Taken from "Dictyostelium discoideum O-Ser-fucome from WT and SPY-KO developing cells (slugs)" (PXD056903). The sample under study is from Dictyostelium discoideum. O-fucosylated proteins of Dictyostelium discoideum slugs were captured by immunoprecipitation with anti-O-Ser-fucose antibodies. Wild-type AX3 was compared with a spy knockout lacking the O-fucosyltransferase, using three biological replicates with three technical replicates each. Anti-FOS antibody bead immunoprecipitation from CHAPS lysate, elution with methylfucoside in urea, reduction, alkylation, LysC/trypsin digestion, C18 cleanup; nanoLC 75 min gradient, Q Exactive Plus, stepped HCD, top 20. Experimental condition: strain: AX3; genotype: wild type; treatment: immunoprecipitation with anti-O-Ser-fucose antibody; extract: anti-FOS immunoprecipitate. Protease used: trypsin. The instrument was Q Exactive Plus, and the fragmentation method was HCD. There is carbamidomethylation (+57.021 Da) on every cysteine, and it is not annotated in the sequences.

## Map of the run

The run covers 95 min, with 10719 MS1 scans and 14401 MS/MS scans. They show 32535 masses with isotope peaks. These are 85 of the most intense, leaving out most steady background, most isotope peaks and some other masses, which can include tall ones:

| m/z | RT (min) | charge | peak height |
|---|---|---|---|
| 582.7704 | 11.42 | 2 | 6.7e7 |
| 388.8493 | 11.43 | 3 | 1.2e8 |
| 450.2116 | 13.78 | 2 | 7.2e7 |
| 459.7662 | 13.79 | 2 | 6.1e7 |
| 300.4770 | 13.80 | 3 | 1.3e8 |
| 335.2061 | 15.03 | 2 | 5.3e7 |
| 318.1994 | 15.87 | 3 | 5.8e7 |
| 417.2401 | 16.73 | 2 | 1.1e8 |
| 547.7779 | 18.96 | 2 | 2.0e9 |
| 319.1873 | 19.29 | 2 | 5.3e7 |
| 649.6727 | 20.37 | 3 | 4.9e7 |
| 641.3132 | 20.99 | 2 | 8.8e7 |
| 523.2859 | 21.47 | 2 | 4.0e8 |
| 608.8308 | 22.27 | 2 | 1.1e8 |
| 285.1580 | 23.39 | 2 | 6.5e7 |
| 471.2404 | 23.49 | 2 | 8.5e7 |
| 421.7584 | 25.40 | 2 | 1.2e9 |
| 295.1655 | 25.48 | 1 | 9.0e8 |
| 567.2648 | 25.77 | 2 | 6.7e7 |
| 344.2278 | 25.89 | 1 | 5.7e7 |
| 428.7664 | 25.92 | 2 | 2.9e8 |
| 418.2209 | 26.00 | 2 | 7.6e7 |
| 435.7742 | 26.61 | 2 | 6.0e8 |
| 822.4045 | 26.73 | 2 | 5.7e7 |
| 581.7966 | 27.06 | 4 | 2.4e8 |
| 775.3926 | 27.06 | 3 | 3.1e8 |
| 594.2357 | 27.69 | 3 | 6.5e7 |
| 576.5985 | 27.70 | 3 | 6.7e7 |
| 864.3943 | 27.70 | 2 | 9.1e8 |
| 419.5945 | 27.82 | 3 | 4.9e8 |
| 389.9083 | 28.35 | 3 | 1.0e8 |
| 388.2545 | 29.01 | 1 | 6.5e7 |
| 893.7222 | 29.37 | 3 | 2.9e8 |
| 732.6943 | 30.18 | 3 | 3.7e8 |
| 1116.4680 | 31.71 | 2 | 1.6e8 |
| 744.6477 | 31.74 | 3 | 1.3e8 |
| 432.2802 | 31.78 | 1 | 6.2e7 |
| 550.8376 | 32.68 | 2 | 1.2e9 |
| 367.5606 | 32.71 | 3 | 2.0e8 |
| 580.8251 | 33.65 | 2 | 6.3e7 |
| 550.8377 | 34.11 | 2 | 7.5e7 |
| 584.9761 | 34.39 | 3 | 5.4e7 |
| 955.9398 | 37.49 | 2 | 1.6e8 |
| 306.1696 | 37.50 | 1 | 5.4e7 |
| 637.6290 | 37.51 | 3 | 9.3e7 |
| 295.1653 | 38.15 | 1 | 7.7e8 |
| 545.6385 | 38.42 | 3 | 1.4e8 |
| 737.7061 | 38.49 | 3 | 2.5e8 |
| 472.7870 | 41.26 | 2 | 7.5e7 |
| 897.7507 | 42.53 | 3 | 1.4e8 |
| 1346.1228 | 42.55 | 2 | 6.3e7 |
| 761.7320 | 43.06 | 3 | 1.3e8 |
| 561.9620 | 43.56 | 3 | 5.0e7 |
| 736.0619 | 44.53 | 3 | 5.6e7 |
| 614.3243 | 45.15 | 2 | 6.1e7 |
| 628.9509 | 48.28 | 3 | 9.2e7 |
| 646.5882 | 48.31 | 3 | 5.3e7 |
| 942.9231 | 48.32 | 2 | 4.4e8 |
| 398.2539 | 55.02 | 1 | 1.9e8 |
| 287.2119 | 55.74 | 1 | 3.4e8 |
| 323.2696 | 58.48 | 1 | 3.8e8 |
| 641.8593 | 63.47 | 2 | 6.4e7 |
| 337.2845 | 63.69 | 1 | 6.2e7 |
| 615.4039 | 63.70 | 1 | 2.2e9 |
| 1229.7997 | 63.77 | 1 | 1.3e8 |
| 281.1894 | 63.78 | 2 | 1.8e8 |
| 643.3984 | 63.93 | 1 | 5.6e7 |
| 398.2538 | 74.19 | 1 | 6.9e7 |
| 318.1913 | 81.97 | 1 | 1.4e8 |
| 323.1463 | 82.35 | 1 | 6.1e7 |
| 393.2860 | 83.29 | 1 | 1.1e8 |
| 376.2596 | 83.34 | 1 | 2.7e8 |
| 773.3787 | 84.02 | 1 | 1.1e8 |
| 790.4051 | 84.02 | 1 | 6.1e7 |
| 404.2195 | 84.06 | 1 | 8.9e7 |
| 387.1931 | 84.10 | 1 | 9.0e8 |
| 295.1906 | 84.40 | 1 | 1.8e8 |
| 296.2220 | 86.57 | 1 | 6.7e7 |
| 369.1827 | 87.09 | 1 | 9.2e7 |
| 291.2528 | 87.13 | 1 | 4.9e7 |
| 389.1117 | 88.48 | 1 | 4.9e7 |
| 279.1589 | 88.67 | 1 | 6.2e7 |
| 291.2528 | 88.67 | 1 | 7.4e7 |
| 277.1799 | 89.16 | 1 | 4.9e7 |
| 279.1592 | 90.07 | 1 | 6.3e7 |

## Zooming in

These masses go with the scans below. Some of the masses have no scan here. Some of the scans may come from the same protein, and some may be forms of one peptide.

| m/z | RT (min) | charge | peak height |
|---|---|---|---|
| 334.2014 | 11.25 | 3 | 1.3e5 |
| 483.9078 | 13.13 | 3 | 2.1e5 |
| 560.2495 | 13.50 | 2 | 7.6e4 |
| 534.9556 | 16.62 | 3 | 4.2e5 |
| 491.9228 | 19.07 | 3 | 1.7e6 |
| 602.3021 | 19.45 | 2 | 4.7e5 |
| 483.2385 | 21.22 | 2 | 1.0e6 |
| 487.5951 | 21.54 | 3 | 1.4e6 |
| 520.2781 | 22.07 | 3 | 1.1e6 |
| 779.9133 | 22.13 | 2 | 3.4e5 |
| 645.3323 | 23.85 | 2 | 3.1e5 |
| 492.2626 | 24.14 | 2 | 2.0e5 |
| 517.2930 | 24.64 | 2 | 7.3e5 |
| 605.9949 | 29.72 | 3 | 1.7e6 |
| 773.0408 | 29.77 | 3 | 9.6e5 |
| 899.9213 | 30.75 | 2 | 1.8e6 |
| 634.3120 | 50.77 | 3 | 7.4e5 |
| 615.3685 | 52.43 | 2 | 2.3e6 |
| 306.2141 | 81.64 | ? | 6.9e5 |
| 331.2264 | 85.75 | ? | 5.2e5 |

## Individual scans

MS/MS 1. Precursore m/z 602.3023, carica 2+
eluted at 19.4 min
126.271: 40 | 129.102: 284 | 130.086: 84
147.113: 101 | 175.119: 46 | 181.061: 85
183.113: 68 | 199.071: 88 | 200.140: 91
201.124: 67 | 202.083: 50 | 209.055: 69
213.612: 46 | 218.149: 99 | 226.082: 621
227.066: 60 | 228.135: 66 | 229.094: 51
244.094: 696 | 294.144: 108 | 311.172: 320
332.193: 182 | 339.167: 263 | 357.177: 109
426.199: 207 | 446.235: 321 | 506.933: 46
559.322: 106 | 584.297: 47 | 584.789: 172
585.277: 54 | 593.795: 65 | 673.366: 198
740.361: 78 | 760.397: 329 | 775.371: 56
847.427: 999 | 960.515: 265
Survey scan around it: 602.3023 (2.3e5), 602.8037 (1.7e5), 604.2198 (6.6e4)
Proposed peptide: ENISSNLNNAK
Chance of being right: 99%
Source protein: Uncharacterized protein (DDB_G0289693, Q54H57)
Interpreted peaks:
- y1, 147.113
- y2, 218.149
- y3, 332.193
- y4, 446.235
- y5, 559.322
- y6, 673.366
- y7, 760.397
- y8, 847.427
- y9, 960.515
- b2, 244.094
- b3, 357.177
- y1-H2O, 129.102
- y1-NH3, 130.086
- y2-H2O, 200.140
- y2-NH3, 201.124
- b2-H2O, 226.082
- b2-NH3, 227.066
- b3-H2O, 339.167
- b4-H2O, 426.199
- b7-H2O, 740.361
- precursor-NH3++, 593.795
- int(SN), 202.083
- int(NI), 228.135
- int(NN), 229.094

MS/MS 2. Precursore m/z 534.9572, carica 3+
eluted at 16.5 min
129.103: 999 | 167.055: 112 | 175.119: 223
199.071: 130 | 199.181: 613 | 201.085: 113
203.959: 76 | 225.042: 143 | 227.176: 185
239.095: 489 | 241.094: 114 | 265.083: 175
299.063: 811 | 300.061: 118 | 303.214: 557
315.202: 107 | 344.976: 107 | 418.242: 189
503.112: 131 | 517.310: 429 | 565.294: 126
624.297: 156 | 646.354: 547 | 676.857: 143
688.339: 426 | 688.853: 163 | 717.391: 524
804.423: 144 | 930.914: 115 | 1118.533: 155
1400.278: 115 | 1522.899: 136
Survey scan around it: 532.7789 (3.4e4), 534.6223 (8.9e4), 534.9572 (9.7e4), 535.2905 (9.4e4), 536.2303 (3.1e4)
Proposed peptide: ILKESEANAEVDRK isolated at M+1
Chance of being right: 99%
Source protein: Heat shock 70 kDa protein, mitochondrial (mhsp70, Q8I0H7)
Interpreted peaks:
- y2, 303.214
- y3, 418.242
- y4, 517.310
- y5, 646.354
- y6, 717.391
- y11++, 624.297
- y12++, 688.339
- b2, 227.176
- y1-H2O, 129.103
- a2, 199.181
- int(EA), 201.085

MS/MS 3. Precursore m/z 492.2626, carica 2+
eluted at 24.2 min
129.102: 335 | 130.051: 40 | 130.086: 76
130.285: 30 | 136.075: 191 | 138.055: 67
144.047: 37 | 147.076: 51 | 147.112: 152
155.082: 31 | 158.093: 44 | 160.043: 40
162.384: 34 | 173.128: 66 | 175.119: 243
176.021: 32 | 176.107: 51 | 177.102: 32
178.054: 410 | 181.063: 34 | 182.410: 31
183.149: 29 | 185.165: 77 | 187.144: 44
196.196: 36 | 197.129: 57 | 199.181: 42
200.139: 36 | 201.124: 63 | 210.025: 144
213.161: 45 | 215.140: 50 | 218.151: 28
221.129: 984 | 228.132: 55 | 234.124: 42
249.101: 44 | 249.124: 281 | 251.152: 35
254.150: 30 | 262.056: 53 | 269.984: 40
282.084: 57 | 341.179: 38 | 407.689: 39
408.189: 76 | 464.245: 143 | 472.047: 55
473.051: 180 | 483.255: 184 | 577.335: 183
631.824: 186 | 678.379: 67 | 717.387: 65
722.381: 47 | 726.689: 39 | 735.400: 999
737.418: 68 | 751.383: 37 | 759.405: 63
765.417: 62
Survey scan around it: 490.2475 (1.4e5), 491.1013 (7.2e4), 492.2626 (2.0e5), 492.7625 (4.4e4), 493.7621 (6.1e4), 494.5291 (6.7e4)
Proposed peptide: TFGTLSTTR
Chance of being right: 98%
Source protein: 4-aminobutyrate aminotransferase (gabT, Q55FI1)
Interpreted peaks:
- y1, 175.119
- y4, 464.245
- y5, 577.335
- y6, 678.379
- y7, 735.400
- b2, 249.124
- y1-NH3, 158.093
- y7-H2O, 717.387
- a2, 221.129
- precursor-H2O++, 483.255
- int(LS-CO), 173.128
- int(TL-CO), 187.144
- int(TL-H2O), 197.129
- int(LS), 201.124
- int(TL), 215.140

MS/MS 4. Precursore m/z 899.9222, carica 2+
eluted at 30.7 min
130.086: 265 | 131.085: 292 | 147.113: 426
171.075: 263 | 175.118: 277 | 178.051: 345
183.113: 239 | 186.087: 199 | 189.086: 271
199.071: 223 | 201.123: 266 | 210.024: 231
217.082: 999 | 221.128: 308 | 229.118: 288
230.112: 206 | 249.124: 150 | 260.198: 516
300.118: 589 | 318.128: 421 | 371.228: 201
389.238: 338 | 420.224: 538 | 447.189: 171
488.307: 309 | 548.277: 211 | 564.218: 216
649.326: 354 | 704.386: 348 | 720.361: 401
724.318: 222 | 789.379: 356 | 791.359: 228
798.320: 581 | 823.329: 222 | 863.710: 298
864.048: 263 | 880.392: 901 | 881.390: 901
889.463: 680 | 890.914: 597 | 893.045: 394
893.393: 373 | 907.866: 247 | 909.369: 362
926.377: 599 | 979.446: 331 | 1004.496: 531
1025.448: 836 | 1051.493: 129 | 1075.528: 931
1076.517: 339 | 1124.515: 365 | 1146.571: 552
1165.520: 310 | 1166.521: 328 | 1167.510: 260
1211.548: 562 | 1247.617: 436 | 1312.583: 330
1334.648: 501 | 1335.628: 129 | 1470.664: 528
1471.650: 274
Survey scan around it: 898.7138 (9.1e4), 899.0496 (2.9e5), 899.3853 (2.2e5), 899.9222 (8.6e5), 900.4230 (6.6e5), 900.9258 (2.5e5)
Proposed peptide: TDTFSTAADGQSEVEIK
Chance of being right: 99%
Source protein: Heat shock 70 kDa protein, mitochondrial (mhsp70, Q8I0H7)
Interpreted peaks:
- y1, 147.113
- y2, 260.198
- y3, 389.238
- y4, 488.307
- y6, 704.386
- y8, 889.463
- y9, 1004.496
- y10, 1075.528
- y11, 1146.571
- y12, 1247.617
- y13, 1334.648
- b2, 217.082
- b3, 318.128
- b7, 724.318
- y1-NH3, 130.086
- y3-H2O, 371.228
- b2-H2O, 199.071
- b3-H2O, 300.118
- b4-H2O, 447.189
- a2, 189.086
- precursor-H2O++, 890.914

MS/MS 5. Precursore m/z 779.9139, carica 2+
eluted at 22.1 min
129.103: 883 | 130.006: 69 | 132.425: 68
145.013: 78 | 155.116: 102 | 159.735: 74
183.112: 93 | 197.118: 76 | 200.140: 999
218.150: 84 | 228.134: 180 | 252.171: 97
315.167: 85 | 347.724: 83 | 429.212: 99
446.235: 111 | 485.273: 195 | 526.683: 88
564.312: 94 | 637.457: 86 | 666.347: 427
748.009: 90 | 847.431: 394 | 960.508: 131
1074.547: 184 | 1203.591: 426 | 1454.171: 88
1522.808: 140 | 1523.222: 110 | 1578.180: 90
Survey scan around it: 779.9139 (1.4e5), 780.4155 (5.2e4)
Against scan 1, the neutral mass is about 355.22 Da heavier. Recurring here: that scan's y2, y4, y8 and y9.
Proposed peptide: NIKENISSNLNNAK
Chance of being right: 99%
Source protein: Uncharacterized protein (DDB_G0289693, Q54H57)
Interpreted peaks:
- y2, 218.150
- y4, 446.235
- y8, 847.431
- y9, 960.508
- y10, 1074.547
- y11, 1203.591
- y12++, 666.347
- b2, 228.134
- b4, 485.273
- y1-H2O, 129.103
- y3-NH3, 315.167
- y4-NH3, 429.212
- a2, 200.140

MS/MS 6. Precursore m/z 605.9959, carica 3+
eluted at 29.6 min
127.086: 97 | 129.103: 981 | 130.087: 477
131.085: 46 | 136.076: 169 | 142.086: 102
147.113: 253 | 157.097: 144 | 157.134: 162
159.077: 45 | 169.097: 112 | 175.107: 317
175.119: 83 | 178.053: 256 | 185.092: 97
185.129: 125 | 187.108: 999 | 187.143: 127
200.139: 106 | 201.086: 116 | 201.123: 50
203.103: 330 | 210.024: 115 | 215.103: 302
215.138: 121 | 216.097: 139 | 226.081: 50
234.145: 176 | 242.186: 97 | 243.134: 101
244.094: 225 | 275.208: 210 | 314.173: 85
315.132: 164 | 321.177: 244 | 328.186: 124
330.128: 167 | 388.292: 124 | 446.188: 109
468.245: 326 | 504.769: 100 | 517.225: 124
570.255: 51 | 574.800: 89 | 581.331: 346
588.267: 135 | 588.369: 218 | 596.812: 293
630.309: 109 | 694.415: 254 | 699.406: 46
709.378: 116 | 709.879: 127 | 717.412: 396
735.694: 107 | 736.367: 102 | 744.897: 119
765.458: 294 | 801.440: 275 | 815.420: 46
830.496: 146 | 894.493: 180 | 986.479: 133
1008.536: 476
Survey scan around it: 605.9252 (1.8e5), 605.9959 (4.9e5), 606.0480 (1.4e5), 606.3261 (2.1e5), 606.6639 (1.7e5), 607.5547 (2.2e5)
Proposed peptide: DVLAKEDGSAIEAEIKK
Chance of being right: 99%
Source protein: Heat shock 70 kDa protein, mitochondrial (mhsp70, Q8I0H7)
Interpreted peaks:
- y1, 147.113
- y2, 275.208
- y3, 388.292
- y5, 588.369
- y6, 717.412
- y7, 830.496
- y13++, 709.378
- y14++, 744.897
- y15++, 801.440
- b2, 215.103
- b3, 328.186
- b10, 986.479
- y1-H2O, 129.103
- y1-NH3, 130.087
- y6-H2O, 699.406
- a2, 187.108
- int(GSA), 216.097
- int(AIE), 314.173
- int(EAE), 330.128
- y13++ 13C, 709.879

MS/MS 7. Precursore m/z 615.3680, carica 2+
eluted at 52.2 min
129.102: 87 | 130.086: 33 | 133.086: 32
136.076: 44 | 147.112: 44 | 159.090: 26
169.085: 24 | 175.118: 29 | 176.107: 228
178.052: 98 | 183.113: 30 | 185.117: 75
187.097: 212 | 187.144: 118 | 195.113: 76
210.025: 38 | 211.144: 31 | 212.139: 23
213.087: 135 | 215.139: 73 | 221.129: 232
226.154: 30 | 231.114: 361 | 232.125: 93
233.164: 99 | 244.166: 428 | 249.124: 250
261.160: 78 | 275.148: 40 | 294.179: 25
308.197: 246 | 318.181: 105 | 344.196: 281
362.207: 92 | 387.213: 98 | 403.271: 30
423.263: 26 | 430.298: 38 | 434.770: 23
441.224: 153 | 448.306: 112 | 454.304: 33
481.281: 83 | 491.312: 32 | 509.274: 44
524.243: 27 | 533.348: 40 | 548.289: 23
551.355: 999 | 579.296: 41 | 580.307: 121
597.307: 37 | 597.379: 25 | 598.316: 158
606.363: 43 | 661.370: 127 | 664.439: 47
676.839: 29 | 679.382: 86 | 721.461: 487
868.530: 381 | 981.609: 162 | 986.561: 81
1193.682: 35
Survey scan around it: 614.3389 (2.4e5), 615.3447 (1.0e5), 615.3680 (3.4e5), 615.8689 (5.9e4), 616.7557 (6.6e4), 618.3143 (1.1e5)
Proposed peptide: FTLFGLPPLPK
Chance of being right: 99%
Source protein: Heat shock 70 kDa protein, mitochondrial (mhsp70, Q8I0H7)
Interpreted peaks:
- y1, 147.112
- y2, 244.166
- y4, 454.304
- y5, 551.355
- y6, 664.439
- y7, 721.461
- y8, 868.530
- y8++, 434.770
- y9, 981.609
- y9++, 491.312
- b2, 249.124
- b3, 362.207
- b4, 509.274
- b6, 679.382
- b9, 986.561
- y1-H2O, 129.102
- y1-NH3, 130.086
- y2-H2O, 226.154
- b2-H2O, 231.114
- b3-H2O, 344.196
- b5-H2O, 548.289
- b6-H2O, 661.370
- a2, 221.129
- a4, 481.281
- precursor-H2O++, 606.363
- int(TL-CO), 187.144
- int(PP), 195.113
- int(LP), 211.144
- int(TL), 215.139
- int(LF-CO), 233.164
- int(LF), 261.160
- int(LPP), 308.197
- int(LFG), 318.181

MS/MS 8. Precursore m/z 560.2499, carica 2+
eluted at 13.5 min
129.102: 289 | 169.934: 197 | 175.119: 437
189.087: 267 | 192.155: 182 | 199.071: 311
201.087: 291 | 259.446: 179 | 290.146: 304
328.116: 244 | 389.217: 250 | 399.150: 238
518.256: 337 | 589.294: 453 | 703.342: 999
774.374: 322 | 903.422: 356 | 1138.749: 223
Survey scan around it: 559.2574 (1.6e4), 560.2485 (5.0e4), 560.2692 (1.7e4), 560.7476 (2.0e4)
Proposed peptide: ESEANAEVDR
Chance of being right: 99%
Source protein: Heat shock 70 kDa protein, mitochondrial (mhsp70, Q8I0H7)
Interpreted peaks:
- y1, 175.119
- y2, 290.146
- y3, 389.217
- y4, 518.256
- y5, 589.294
- y6, 703.342
- y7, 774.374
- y8, 903.422
- b2-H2O, 199.071
- b3-H2O, 328.116
- b4-H2O, 399.150
- a2, 189.087
- int(EA), 201.087

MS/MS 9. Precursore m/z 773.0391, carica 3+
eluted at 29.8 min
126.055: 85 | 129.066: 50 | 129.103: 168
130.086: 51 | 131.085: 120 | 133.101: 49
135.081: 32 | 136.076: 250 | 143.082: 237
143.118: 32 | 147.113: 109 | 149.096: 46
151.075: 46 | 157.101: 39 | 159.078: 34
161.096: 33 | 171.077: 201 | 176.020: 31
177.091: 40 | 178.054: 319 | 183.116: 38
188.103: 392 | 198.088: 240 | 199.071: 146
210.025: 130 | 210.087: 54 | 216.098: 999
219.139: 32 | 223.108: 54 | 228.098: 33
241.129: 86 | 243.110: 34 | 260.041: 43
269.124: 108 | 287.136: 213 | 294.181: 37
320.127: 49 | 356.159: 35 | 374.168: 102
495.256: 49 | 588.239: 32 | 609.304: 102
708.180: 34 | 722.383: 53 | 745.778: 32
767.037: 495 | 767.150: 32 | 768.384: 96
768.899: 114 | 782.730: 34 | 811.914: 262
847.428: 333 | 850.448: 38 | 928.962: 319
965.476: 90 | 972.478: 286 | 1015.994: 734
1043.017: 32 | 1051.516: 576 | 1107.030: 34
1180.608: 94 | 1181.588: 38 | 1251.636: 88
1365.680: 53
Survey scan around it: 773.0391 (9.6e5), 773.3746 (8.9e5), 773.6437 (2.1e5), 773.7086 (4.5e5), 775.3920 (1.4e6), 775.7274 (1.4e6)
Proposed peptide: NTASSYASGINASKDQLNSNFK
Chance of being right: 99%
Source protein: Uncharacterized protein (DDB_G0289693, Q54H57)
Interpreted peaks:
- y1, 147.113
- y2, 294.181
- y4, 495.256
- y5, 609.304
- y6, 722.383
- y7, 850.448
- y8, 965.476
- y10, 1180.608
- y11, 1251.636
- y12, 1365.680
- y15++, 811.914
- y16++, 847.428
- y17++, 928.962
- y18++, 972.478
- y19++, 1015.994
- y20++, 1051.516
- b2, 216.098
- b3, 287.136
- b4, 374.168
- y1-H2O, 129.103
- y1-NH3, 130.086
- b2-H2O, 198.088
- b2-NH3, 199.071
- b3-H2O, 269.124
- b4-H2O, 356.159
- a2, 188.103
- precursor-H2O+++, 767.037
- int(AS), 159.078
- imm Y, 136.076

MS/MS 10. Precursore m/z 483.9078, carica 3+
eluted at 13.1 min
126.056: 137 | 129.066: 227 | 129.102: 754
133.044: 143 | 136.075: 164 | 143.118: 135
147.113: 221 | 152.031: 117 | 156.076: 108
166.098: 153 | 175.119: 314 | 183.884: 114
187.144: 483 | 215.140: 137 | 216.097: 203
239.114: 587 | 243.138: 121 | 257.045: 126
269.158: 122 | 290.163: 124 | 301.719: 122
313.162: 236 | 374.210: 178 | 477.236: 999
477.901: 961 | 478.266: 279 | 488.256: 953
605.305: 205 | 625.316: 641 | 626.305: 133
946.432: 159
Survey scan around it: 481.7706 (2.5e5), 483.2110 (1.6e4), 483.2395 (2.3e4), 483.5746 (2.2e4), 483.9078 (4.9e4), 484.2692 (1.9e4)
Proposed peptide: HTIEENVHNAQR isolated at M+2
Chance of being right: 90%
Source protein: Uncharacterized protein (DDB_G0289693, Q54H57)
Interpreted peaks:
- y1, 175.119
- y3, 374.210
- y4, 488.256
- y5, 625.316
- y5++, 313.162
- y10++, 605.305
- b2, 239.114
- precursor-H2O+++, 477.236
- int(TI-CO), 187.144
- int(TI), 215.140

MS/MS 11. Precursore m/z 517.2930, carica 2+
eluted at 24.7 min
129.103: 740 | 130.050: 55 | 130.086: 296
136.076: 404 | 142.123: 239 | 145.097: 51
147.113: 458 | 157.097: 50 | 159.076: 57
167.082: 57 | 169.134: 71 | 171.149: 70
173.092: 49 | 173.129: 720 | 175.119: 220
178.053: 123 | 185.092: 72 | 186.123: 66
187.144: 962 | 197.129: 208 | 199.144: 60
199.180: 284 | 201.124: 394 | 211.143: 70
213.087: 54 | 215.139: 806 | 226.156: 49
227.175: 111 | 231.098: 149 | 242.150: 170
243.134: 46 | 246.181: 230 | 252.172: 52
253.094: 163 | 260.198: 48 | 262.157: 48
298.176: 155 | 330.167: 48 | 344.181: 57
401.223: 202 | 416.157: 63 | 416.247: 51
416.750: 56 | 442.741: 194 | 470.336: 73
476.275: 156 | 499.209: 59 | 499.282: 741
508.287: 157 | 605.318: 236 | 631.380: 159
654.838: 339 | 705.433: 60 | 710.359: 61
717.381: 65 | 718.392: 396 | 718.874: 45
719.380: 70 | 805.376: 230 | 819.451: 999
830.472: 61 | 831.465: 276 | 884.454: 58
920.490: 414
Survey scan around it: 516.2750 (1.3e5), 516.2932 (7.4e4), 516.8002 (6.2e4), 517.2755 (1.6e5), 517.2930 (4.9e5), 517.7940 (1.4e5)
Proposed peptide: ITTLETEVK
Chance of being right: 99%
Source protein: UBZ4-type domain-containing protein (DDB_G0285341, Q54ND4)
Interpreted peaks:
- y1, 147.113
- y2, 246.181
- y4, 476.275
- y5, 605.318
- y6, 718.392
- y7, 819.451
- y8, 920.490
- b2, 215.139
- y1-H2O, 129.103
- y1-NH3, 130.086
- y7-H2O++, 401.223
- b2-H2O, 197.129
- b3-H2O, 298.176
- a2, 187.144
- precursor-H2O++, 508.287
- int(ET-H2O), 213.087
- int(ET), 231.098
- int(LE), 243.134
- int(TEV), 330.167
- int(TLE), 344.181

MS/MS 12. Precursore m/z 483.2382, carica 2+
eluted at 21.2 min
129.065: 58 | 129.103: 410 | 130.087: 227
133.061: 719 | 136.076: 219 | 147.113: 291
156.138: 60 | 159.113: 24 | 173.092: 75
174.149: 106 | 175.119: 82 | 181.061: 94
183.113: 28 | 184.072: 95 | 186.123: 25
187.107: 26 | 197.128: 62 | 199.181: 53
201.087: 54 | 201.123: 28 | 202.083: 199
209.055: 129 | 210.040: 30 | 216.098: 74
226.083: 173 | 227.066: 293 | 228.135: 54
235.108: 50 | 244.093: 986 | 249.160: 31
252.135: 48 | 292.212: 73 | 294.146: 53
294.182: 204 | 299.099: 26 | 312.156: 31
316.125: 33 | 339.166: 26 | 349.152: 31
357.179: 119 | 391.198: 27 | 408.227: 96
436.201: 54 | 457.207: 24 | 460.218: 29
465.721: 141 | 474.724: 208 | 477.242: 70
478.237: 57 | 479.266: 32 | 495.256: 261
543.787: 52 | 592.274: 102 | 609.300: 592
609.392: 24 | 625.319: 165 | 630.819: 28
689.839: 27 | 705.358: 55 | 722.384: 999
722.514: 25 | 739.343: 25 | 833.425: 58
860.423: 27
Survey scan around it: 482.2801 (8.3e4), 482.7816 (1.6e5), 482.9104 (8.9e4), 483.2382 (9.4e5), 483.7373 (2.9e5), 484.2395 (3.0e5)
Relative to scan 9, this peptide measures about 1351.63 Da lighter. Recurring here: that scan's y1, y2, y4, y5 and y6.
Proposed peptide: DQLNSNFK
Chance of being right: 99%
Source protein: Uncharacterized protein (DDB_G0289693, Q54H57)
Interpreted peaks:
- y1, 147.113
- y2, 294.182
- y3, 408.227
- y4, 495.256
- y5, 609.300
- y6, 722.384
- b2, 244.093
- b3, 357.179
- y1-H2O, 129.103
- y1-NH3, 130.087
- y3-NH3, 391.198
- y4-H2O, 477.242
- y5-NH3, 592.274
- y6-NH3, 705.358
- y7-NH3, 833.425
- b2-H2O, 226.083
- b2-NH3, 227.066
- b3-H2O, 339.166
- a2, 216.098
- precursor-NH3++, 474.724
- int(NS-H2O), 184.072
- int(NS), 202.083
- int(LN), 228.135
- int(NSN), 316.125
- int(SNF), 349.152

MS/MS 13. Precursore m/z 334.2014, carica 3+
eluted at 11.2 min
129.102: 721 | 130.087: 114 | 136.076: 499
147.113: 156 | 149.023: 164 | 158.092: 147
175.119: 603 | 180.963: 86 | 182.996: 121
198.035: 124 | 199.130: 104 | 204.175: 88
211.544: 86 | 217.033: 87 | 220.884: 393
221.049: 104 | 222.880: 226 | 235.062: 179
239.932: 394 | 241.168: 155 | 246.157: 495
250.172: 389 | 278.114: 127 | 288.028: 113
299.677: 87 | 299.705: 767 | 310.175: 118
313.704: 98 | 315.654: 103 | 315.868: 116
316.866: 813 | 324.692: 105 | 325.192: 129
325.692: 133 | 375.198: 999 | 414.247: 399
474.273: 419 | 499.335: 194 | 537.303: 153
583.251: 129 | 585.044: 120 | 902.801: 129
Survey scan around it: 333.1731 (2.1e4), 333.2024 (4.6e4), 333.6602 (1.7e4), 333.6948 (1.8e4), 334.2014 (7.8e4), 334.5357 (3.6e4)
Proposed peptide: RKELVEAR
Chance of being right: 85%
Source protein: Heat shock 70 kDa protein, mitochondrial (mhsp70, Q8I0H7)
Interpreted peaks:
- y1, 175.119
- y2, 246.157
- y3, 375.198
- y4, 474.273
- b3, 414.247
- b5++, 313.704
- y1-NH3, 158.092

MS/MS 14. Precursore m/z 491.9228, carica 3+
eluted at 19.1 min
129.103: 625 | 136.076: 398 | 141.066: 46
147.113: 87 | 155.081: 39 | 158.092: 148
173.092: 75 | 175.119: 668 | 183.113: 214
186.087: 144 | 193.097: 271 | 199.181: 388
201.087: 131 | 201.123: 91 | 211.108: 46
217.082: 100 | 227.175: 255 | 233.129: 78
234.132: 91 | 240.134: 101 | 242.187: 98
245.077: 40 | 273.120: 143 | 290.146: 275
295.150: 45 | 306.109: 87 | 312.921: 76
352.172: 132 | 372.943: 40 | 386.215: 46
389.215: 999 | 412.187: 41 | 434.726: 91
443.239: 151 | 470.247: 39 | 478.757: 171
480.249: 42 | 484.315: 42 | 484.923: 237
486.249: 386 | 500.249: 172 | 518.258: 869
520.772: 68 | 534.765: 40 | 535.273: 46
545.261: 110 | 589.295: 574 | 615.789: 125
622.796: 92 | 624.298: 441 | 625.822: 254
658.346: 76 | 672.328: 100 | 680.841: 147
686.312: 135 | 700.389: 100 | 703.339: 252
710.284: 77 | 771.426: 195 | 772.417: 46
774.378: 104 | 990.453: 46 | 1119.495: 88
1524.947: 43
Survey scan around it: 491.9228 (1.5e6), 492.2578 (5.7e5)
Relative to scan 8, the neutral mass is about 354.26 Da heavier. Recurring here: that scan's y1, y2, y3, y4, y5, y6 and y7.
Proposed peptide: ILKESEANAEVDR
Chance of being right: 99%
Source protein: Heat shock 70 kDa protein, mitochondrial (mhsp70, Q8I0H7)
Interpreted peaks:
- y1, 175.119
- y2, 290.146
- y3, 389.215
- y4, 518.258
- y5, 589.295
- y5++, 295.150
- y6, 703.339
- y6++, 352.172
- y7, 774.378
- y9, 990.453
- y10, 1119.495
- y11++, 624.298
- y12++, 680.841
- b2, 227.175
- b4, 484.315
- b6, 700.389
- b7, 771.426
- b7++, 386.215
- b8++, 443.239
- b9++, 478.757
- y1-NH3, 158.092
- y2-NH3, 273.120
- y4-H2O, 500.249
- y6-NH3, 686.312
- y11-NH3++, 615.789
- y12-NH3++, 672.328
- b8-NH3++, 434.726
- b9-NH3++, 470.247
- b10-NH3++, 534.765
- a2, 199.181
- precursor-NH3+++, 486.249
- int(EA-CO), 173.092
- int(AN), 186.087
- int(EA), 201.087
- int(ES), 217.082
- int(LK), 242.187

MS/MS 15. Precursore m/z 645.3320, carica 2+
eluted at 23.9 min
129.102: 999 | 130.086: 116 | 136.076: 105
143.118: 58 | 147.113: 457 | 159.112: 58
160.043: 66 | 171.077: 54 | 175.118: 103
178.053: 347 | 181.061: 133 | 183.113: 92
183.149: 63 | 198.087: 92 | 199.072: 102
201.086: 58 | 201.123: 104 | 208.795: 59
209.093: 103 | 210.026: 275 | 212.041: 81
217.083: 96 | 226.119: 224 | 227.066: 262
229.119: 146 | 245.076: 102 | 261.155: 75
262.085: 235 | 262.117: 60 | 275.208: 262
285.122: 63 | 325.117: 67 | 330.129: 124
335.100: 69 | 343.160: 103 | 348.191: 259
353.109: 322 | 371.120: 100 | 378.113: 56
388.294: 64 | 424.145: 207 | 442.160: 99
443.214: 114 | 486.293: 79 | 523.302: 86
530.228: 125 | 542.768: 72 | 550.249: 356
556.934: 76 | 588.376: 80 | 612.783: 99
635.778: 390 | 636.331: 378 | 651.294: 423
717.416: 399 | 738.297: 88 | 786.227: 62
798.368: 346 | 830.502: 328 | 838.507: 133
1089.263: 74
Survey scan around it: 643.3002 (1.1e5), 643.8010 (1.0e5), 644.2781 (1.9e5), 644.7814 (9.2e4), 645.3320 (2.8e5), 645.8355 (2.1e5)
Compared with scan 6, this peptide measures about 526.32 Da lighter. Shared peaks include that scan's y1, y2, y3, y5, y6 and y7.
Proposed peptide: EDGSAIEAEIKK
Chance of being right: 99%
Source protein: Heat shock 70 kDa protein, mitochondrial (mhsp70, Q8I0H7)
Interpreted peaks:
- y1, 147.113
- y2, 275.208
- y3, 388.294
- y5, 588.376
- y6, 717.416
- y7, 830.502
- y10++, 523.302
- b2, 245.076
- y1-H2O, 129.102
- y1-NH3, 130.086
- b2-H2O, 227.066
- b4-H2O, 371.120
- b5-H2O, 442.160
- a2, 217.083
- precursor-H2O++, 636.331
- int(EAE), 330.129
- int(IEAE), 443.214
Probably co-isolated: LDNM[+15.9949]FTSDSNK (2+), giving b2 229.119, y2 261.155, b3 343.160, y3 348.191, y5 550.249, y6 651.294, y7 798.368

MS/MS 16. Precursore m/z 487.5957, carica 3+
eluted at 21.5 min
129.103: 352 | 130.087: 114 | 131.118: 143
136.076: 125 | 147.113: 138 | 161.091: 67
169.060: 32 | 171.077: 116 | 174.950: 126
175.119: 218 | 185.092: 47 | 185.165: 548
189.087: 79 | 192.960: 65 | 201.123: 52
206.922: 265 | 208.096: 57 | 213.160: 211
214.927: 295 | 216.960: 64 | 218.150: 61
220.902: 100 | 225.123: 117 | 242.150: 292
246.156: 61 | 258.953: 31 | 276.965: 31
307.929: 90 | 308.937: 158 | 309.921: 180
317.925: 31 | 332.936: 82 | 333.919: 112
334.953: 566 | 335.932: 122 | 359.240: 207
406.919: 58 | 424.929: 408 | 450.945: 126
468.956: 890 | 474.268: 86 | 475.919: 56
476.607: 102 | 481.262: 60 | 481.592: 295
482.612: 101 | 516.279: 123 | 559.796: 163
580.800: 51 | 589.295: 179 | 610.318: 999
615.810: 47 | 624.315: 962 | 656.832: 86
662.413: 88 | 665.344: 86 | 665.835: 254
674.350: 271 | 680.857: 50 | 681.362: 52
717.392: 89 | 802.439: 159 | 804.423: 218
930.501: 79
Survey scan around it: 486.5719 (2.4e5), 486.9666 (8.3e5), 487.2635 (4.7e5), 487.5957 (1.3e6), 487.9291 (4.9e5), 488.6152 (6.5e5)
Proposed peptide: IQTSGGLSKDDIAR
Chance of being right: 99%
Source protein: Heat shock 70 kDa protein, mitochondrial (mhsp70, Q8I0H7)
Interpreted peaks:
- y1, 175.119
- y2, 246.156
- y3, 359.240
- y4, 474.268
- y5, 589.295
- y6, 717.392
- y7, 804.423
- y10++, 516.279
- y11++, 559.796
- y12++, 610.318
- y13++, 674.350
- b2, 242.150
- y13-H2O++, 665.344
- y13-NH3++, 665.835
- b2-NH3, 225.123
- precursor-H2O+++, 481.592

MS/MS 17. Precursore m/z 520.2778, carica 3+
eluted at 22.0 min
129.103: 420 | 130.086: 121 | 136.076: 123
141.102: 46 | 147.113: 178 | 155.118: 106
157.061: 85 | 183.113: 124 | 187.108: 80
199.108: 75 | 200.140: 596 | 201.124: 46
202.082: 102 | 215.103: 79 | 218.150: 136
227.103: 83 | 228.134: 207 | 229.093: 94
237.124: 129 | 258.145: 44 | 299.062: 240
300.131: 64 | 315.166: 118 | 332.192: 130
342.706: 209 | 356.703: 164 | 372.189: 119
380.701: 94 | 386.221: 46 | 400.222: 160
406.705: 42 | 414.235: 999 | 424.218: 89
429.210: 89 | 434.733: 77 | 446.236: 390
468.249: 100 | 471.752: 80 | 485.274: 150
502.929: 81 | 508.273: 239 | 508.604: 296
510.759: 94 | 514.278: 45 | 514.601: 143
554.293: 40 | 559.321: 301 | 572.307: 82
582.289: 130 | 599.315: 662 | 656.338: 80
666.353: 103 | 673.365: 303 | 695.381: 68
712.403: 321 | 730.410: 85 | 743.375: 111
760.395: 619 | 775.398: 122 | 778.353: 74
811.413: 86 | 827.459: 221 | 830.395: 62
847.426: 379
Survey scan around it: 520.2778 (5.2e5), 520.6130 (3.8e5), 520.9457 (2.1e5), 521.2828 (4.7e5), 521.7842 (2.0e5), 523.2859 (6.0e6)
The same neutral mass as scan 5, at another charge and at about the same time. Recurring here: that scan's b2, b4, y2, y4, y8 and y12++.
Proposed peptide: NIKENISSNLNNAK
Chance of being right: 99%
Source protein: Uncharacterized protein (DDB_G0289693, Q54H57)
Interpreted peaks:
- y1, 147.113
- y2, 218.150
- y3, 332.192
- y4, 446.236
- y5, 559.321
- y6, 673.365
- y7, 760.395
- y7++, 380.701
- y8, 847.426
- y8++, 424.218
- y12++, 666.353
- b2, 228.134
- b4, 485.274
- b5, 599.315
- b6, 712.403
- b6++, 356.703
- b7++, 400.222
- y1-H2O, 129.103
- y1-NH3, 130.086
- y2-NH3, 201.124
- y3-NH3, 315.166
- y4-NH3, 429.210
- y6-NH3, 656.338
- y7-NH3, 743.375
- y7-NH3++, 372.189
- y8-NH3, 830.395
- y9-H2O++, 471.752
- b4-NH3, 468.249
- b5-NH3, 582.289
- b8-H2O++, 434.733
- a2, 200.140
- precursor-H2O+++, 514.278
- precursor-NH3+++, 514.601
- int(SN), 202.082
- int(NN), 229.093
- int(KE), 258.145
- int(NNA), 300.131

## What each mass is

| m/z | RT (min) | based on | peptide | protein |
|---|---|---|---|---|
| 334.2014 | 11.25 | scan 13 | RKELVEAR | mhsp70 |
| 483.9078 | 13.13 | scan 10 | HTIEENVHNAQR isolated at M+2 | Uncharacterized protein (Q54H57) |
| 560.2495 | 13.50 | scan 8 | ESEANAEVDR | mhsp70 |
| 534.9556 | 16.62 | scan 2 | ILKESEANAEVDRK isolated at M+1 | mhsp70 |
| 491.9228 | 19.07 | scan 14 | ILKESEANAEVDR | mhsp70 |
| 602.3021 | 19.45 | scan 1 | ENISSNLNNAK | Uncharacterized protein (Q54H57) |
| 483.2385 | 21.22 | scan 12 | DQLNSNFK | Uncharacterized protein (Q54H57) |
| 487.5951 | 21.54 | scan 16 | IQTSGGLSKDDIAR | mhsp70 |
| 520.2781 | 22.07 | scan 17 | NIKENISSNLNNAK | Uncharacterized protein (Q54H57) |
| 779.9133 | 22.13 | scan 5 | NIKENISSNLNNAK | Uncharacterized protein (Q54H57) |
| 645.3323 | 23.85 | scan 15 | EDGSAIEAEIKK | mhsp70 |
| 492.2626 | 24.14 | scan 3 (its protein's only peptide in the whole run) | TFGTLSTTR | gabT (rests on one peptide) |
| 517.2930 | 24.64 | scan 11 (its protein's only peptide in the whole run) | ITTLETEVK | UBZ4-type domain-containing protein (Q54ND4) (rests on one peptide) |
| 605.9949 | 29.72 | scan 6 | DVLAKEDGSAIEAEIKK | mhsp70 |
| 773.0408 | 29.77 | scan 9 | NTASSYASGINASKDQLNSNFK | Uncharacterized protein (Q54H57) |
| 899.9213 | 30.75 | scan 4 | TDTFSTAADGQSEVEIK | mhsp70 |
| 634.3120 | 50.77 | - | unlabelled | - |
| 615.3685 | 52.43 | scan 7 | FTLFGLPPLPK | mhsp70 |
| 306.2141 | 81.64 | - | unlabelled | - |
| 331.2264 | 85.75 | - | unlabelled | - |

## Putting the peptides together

- Scans 1, 5, 9, 10, 12 and 17: 5 peptides of Uncharacterized protein (DDB_G0289693, Q54H57). These scans cover residues 23-70 of its 119 residues.
- Scans 2, 4, 6, 7, 8, 13, 14, 15 and 16: 9 peptides of Heat shock 70 kDa protein, mitochondrial (mhsp70, Q8I0H7). These scans cover residues 446-462, 480-490, 524-559 and 597-613 of its 658 residues.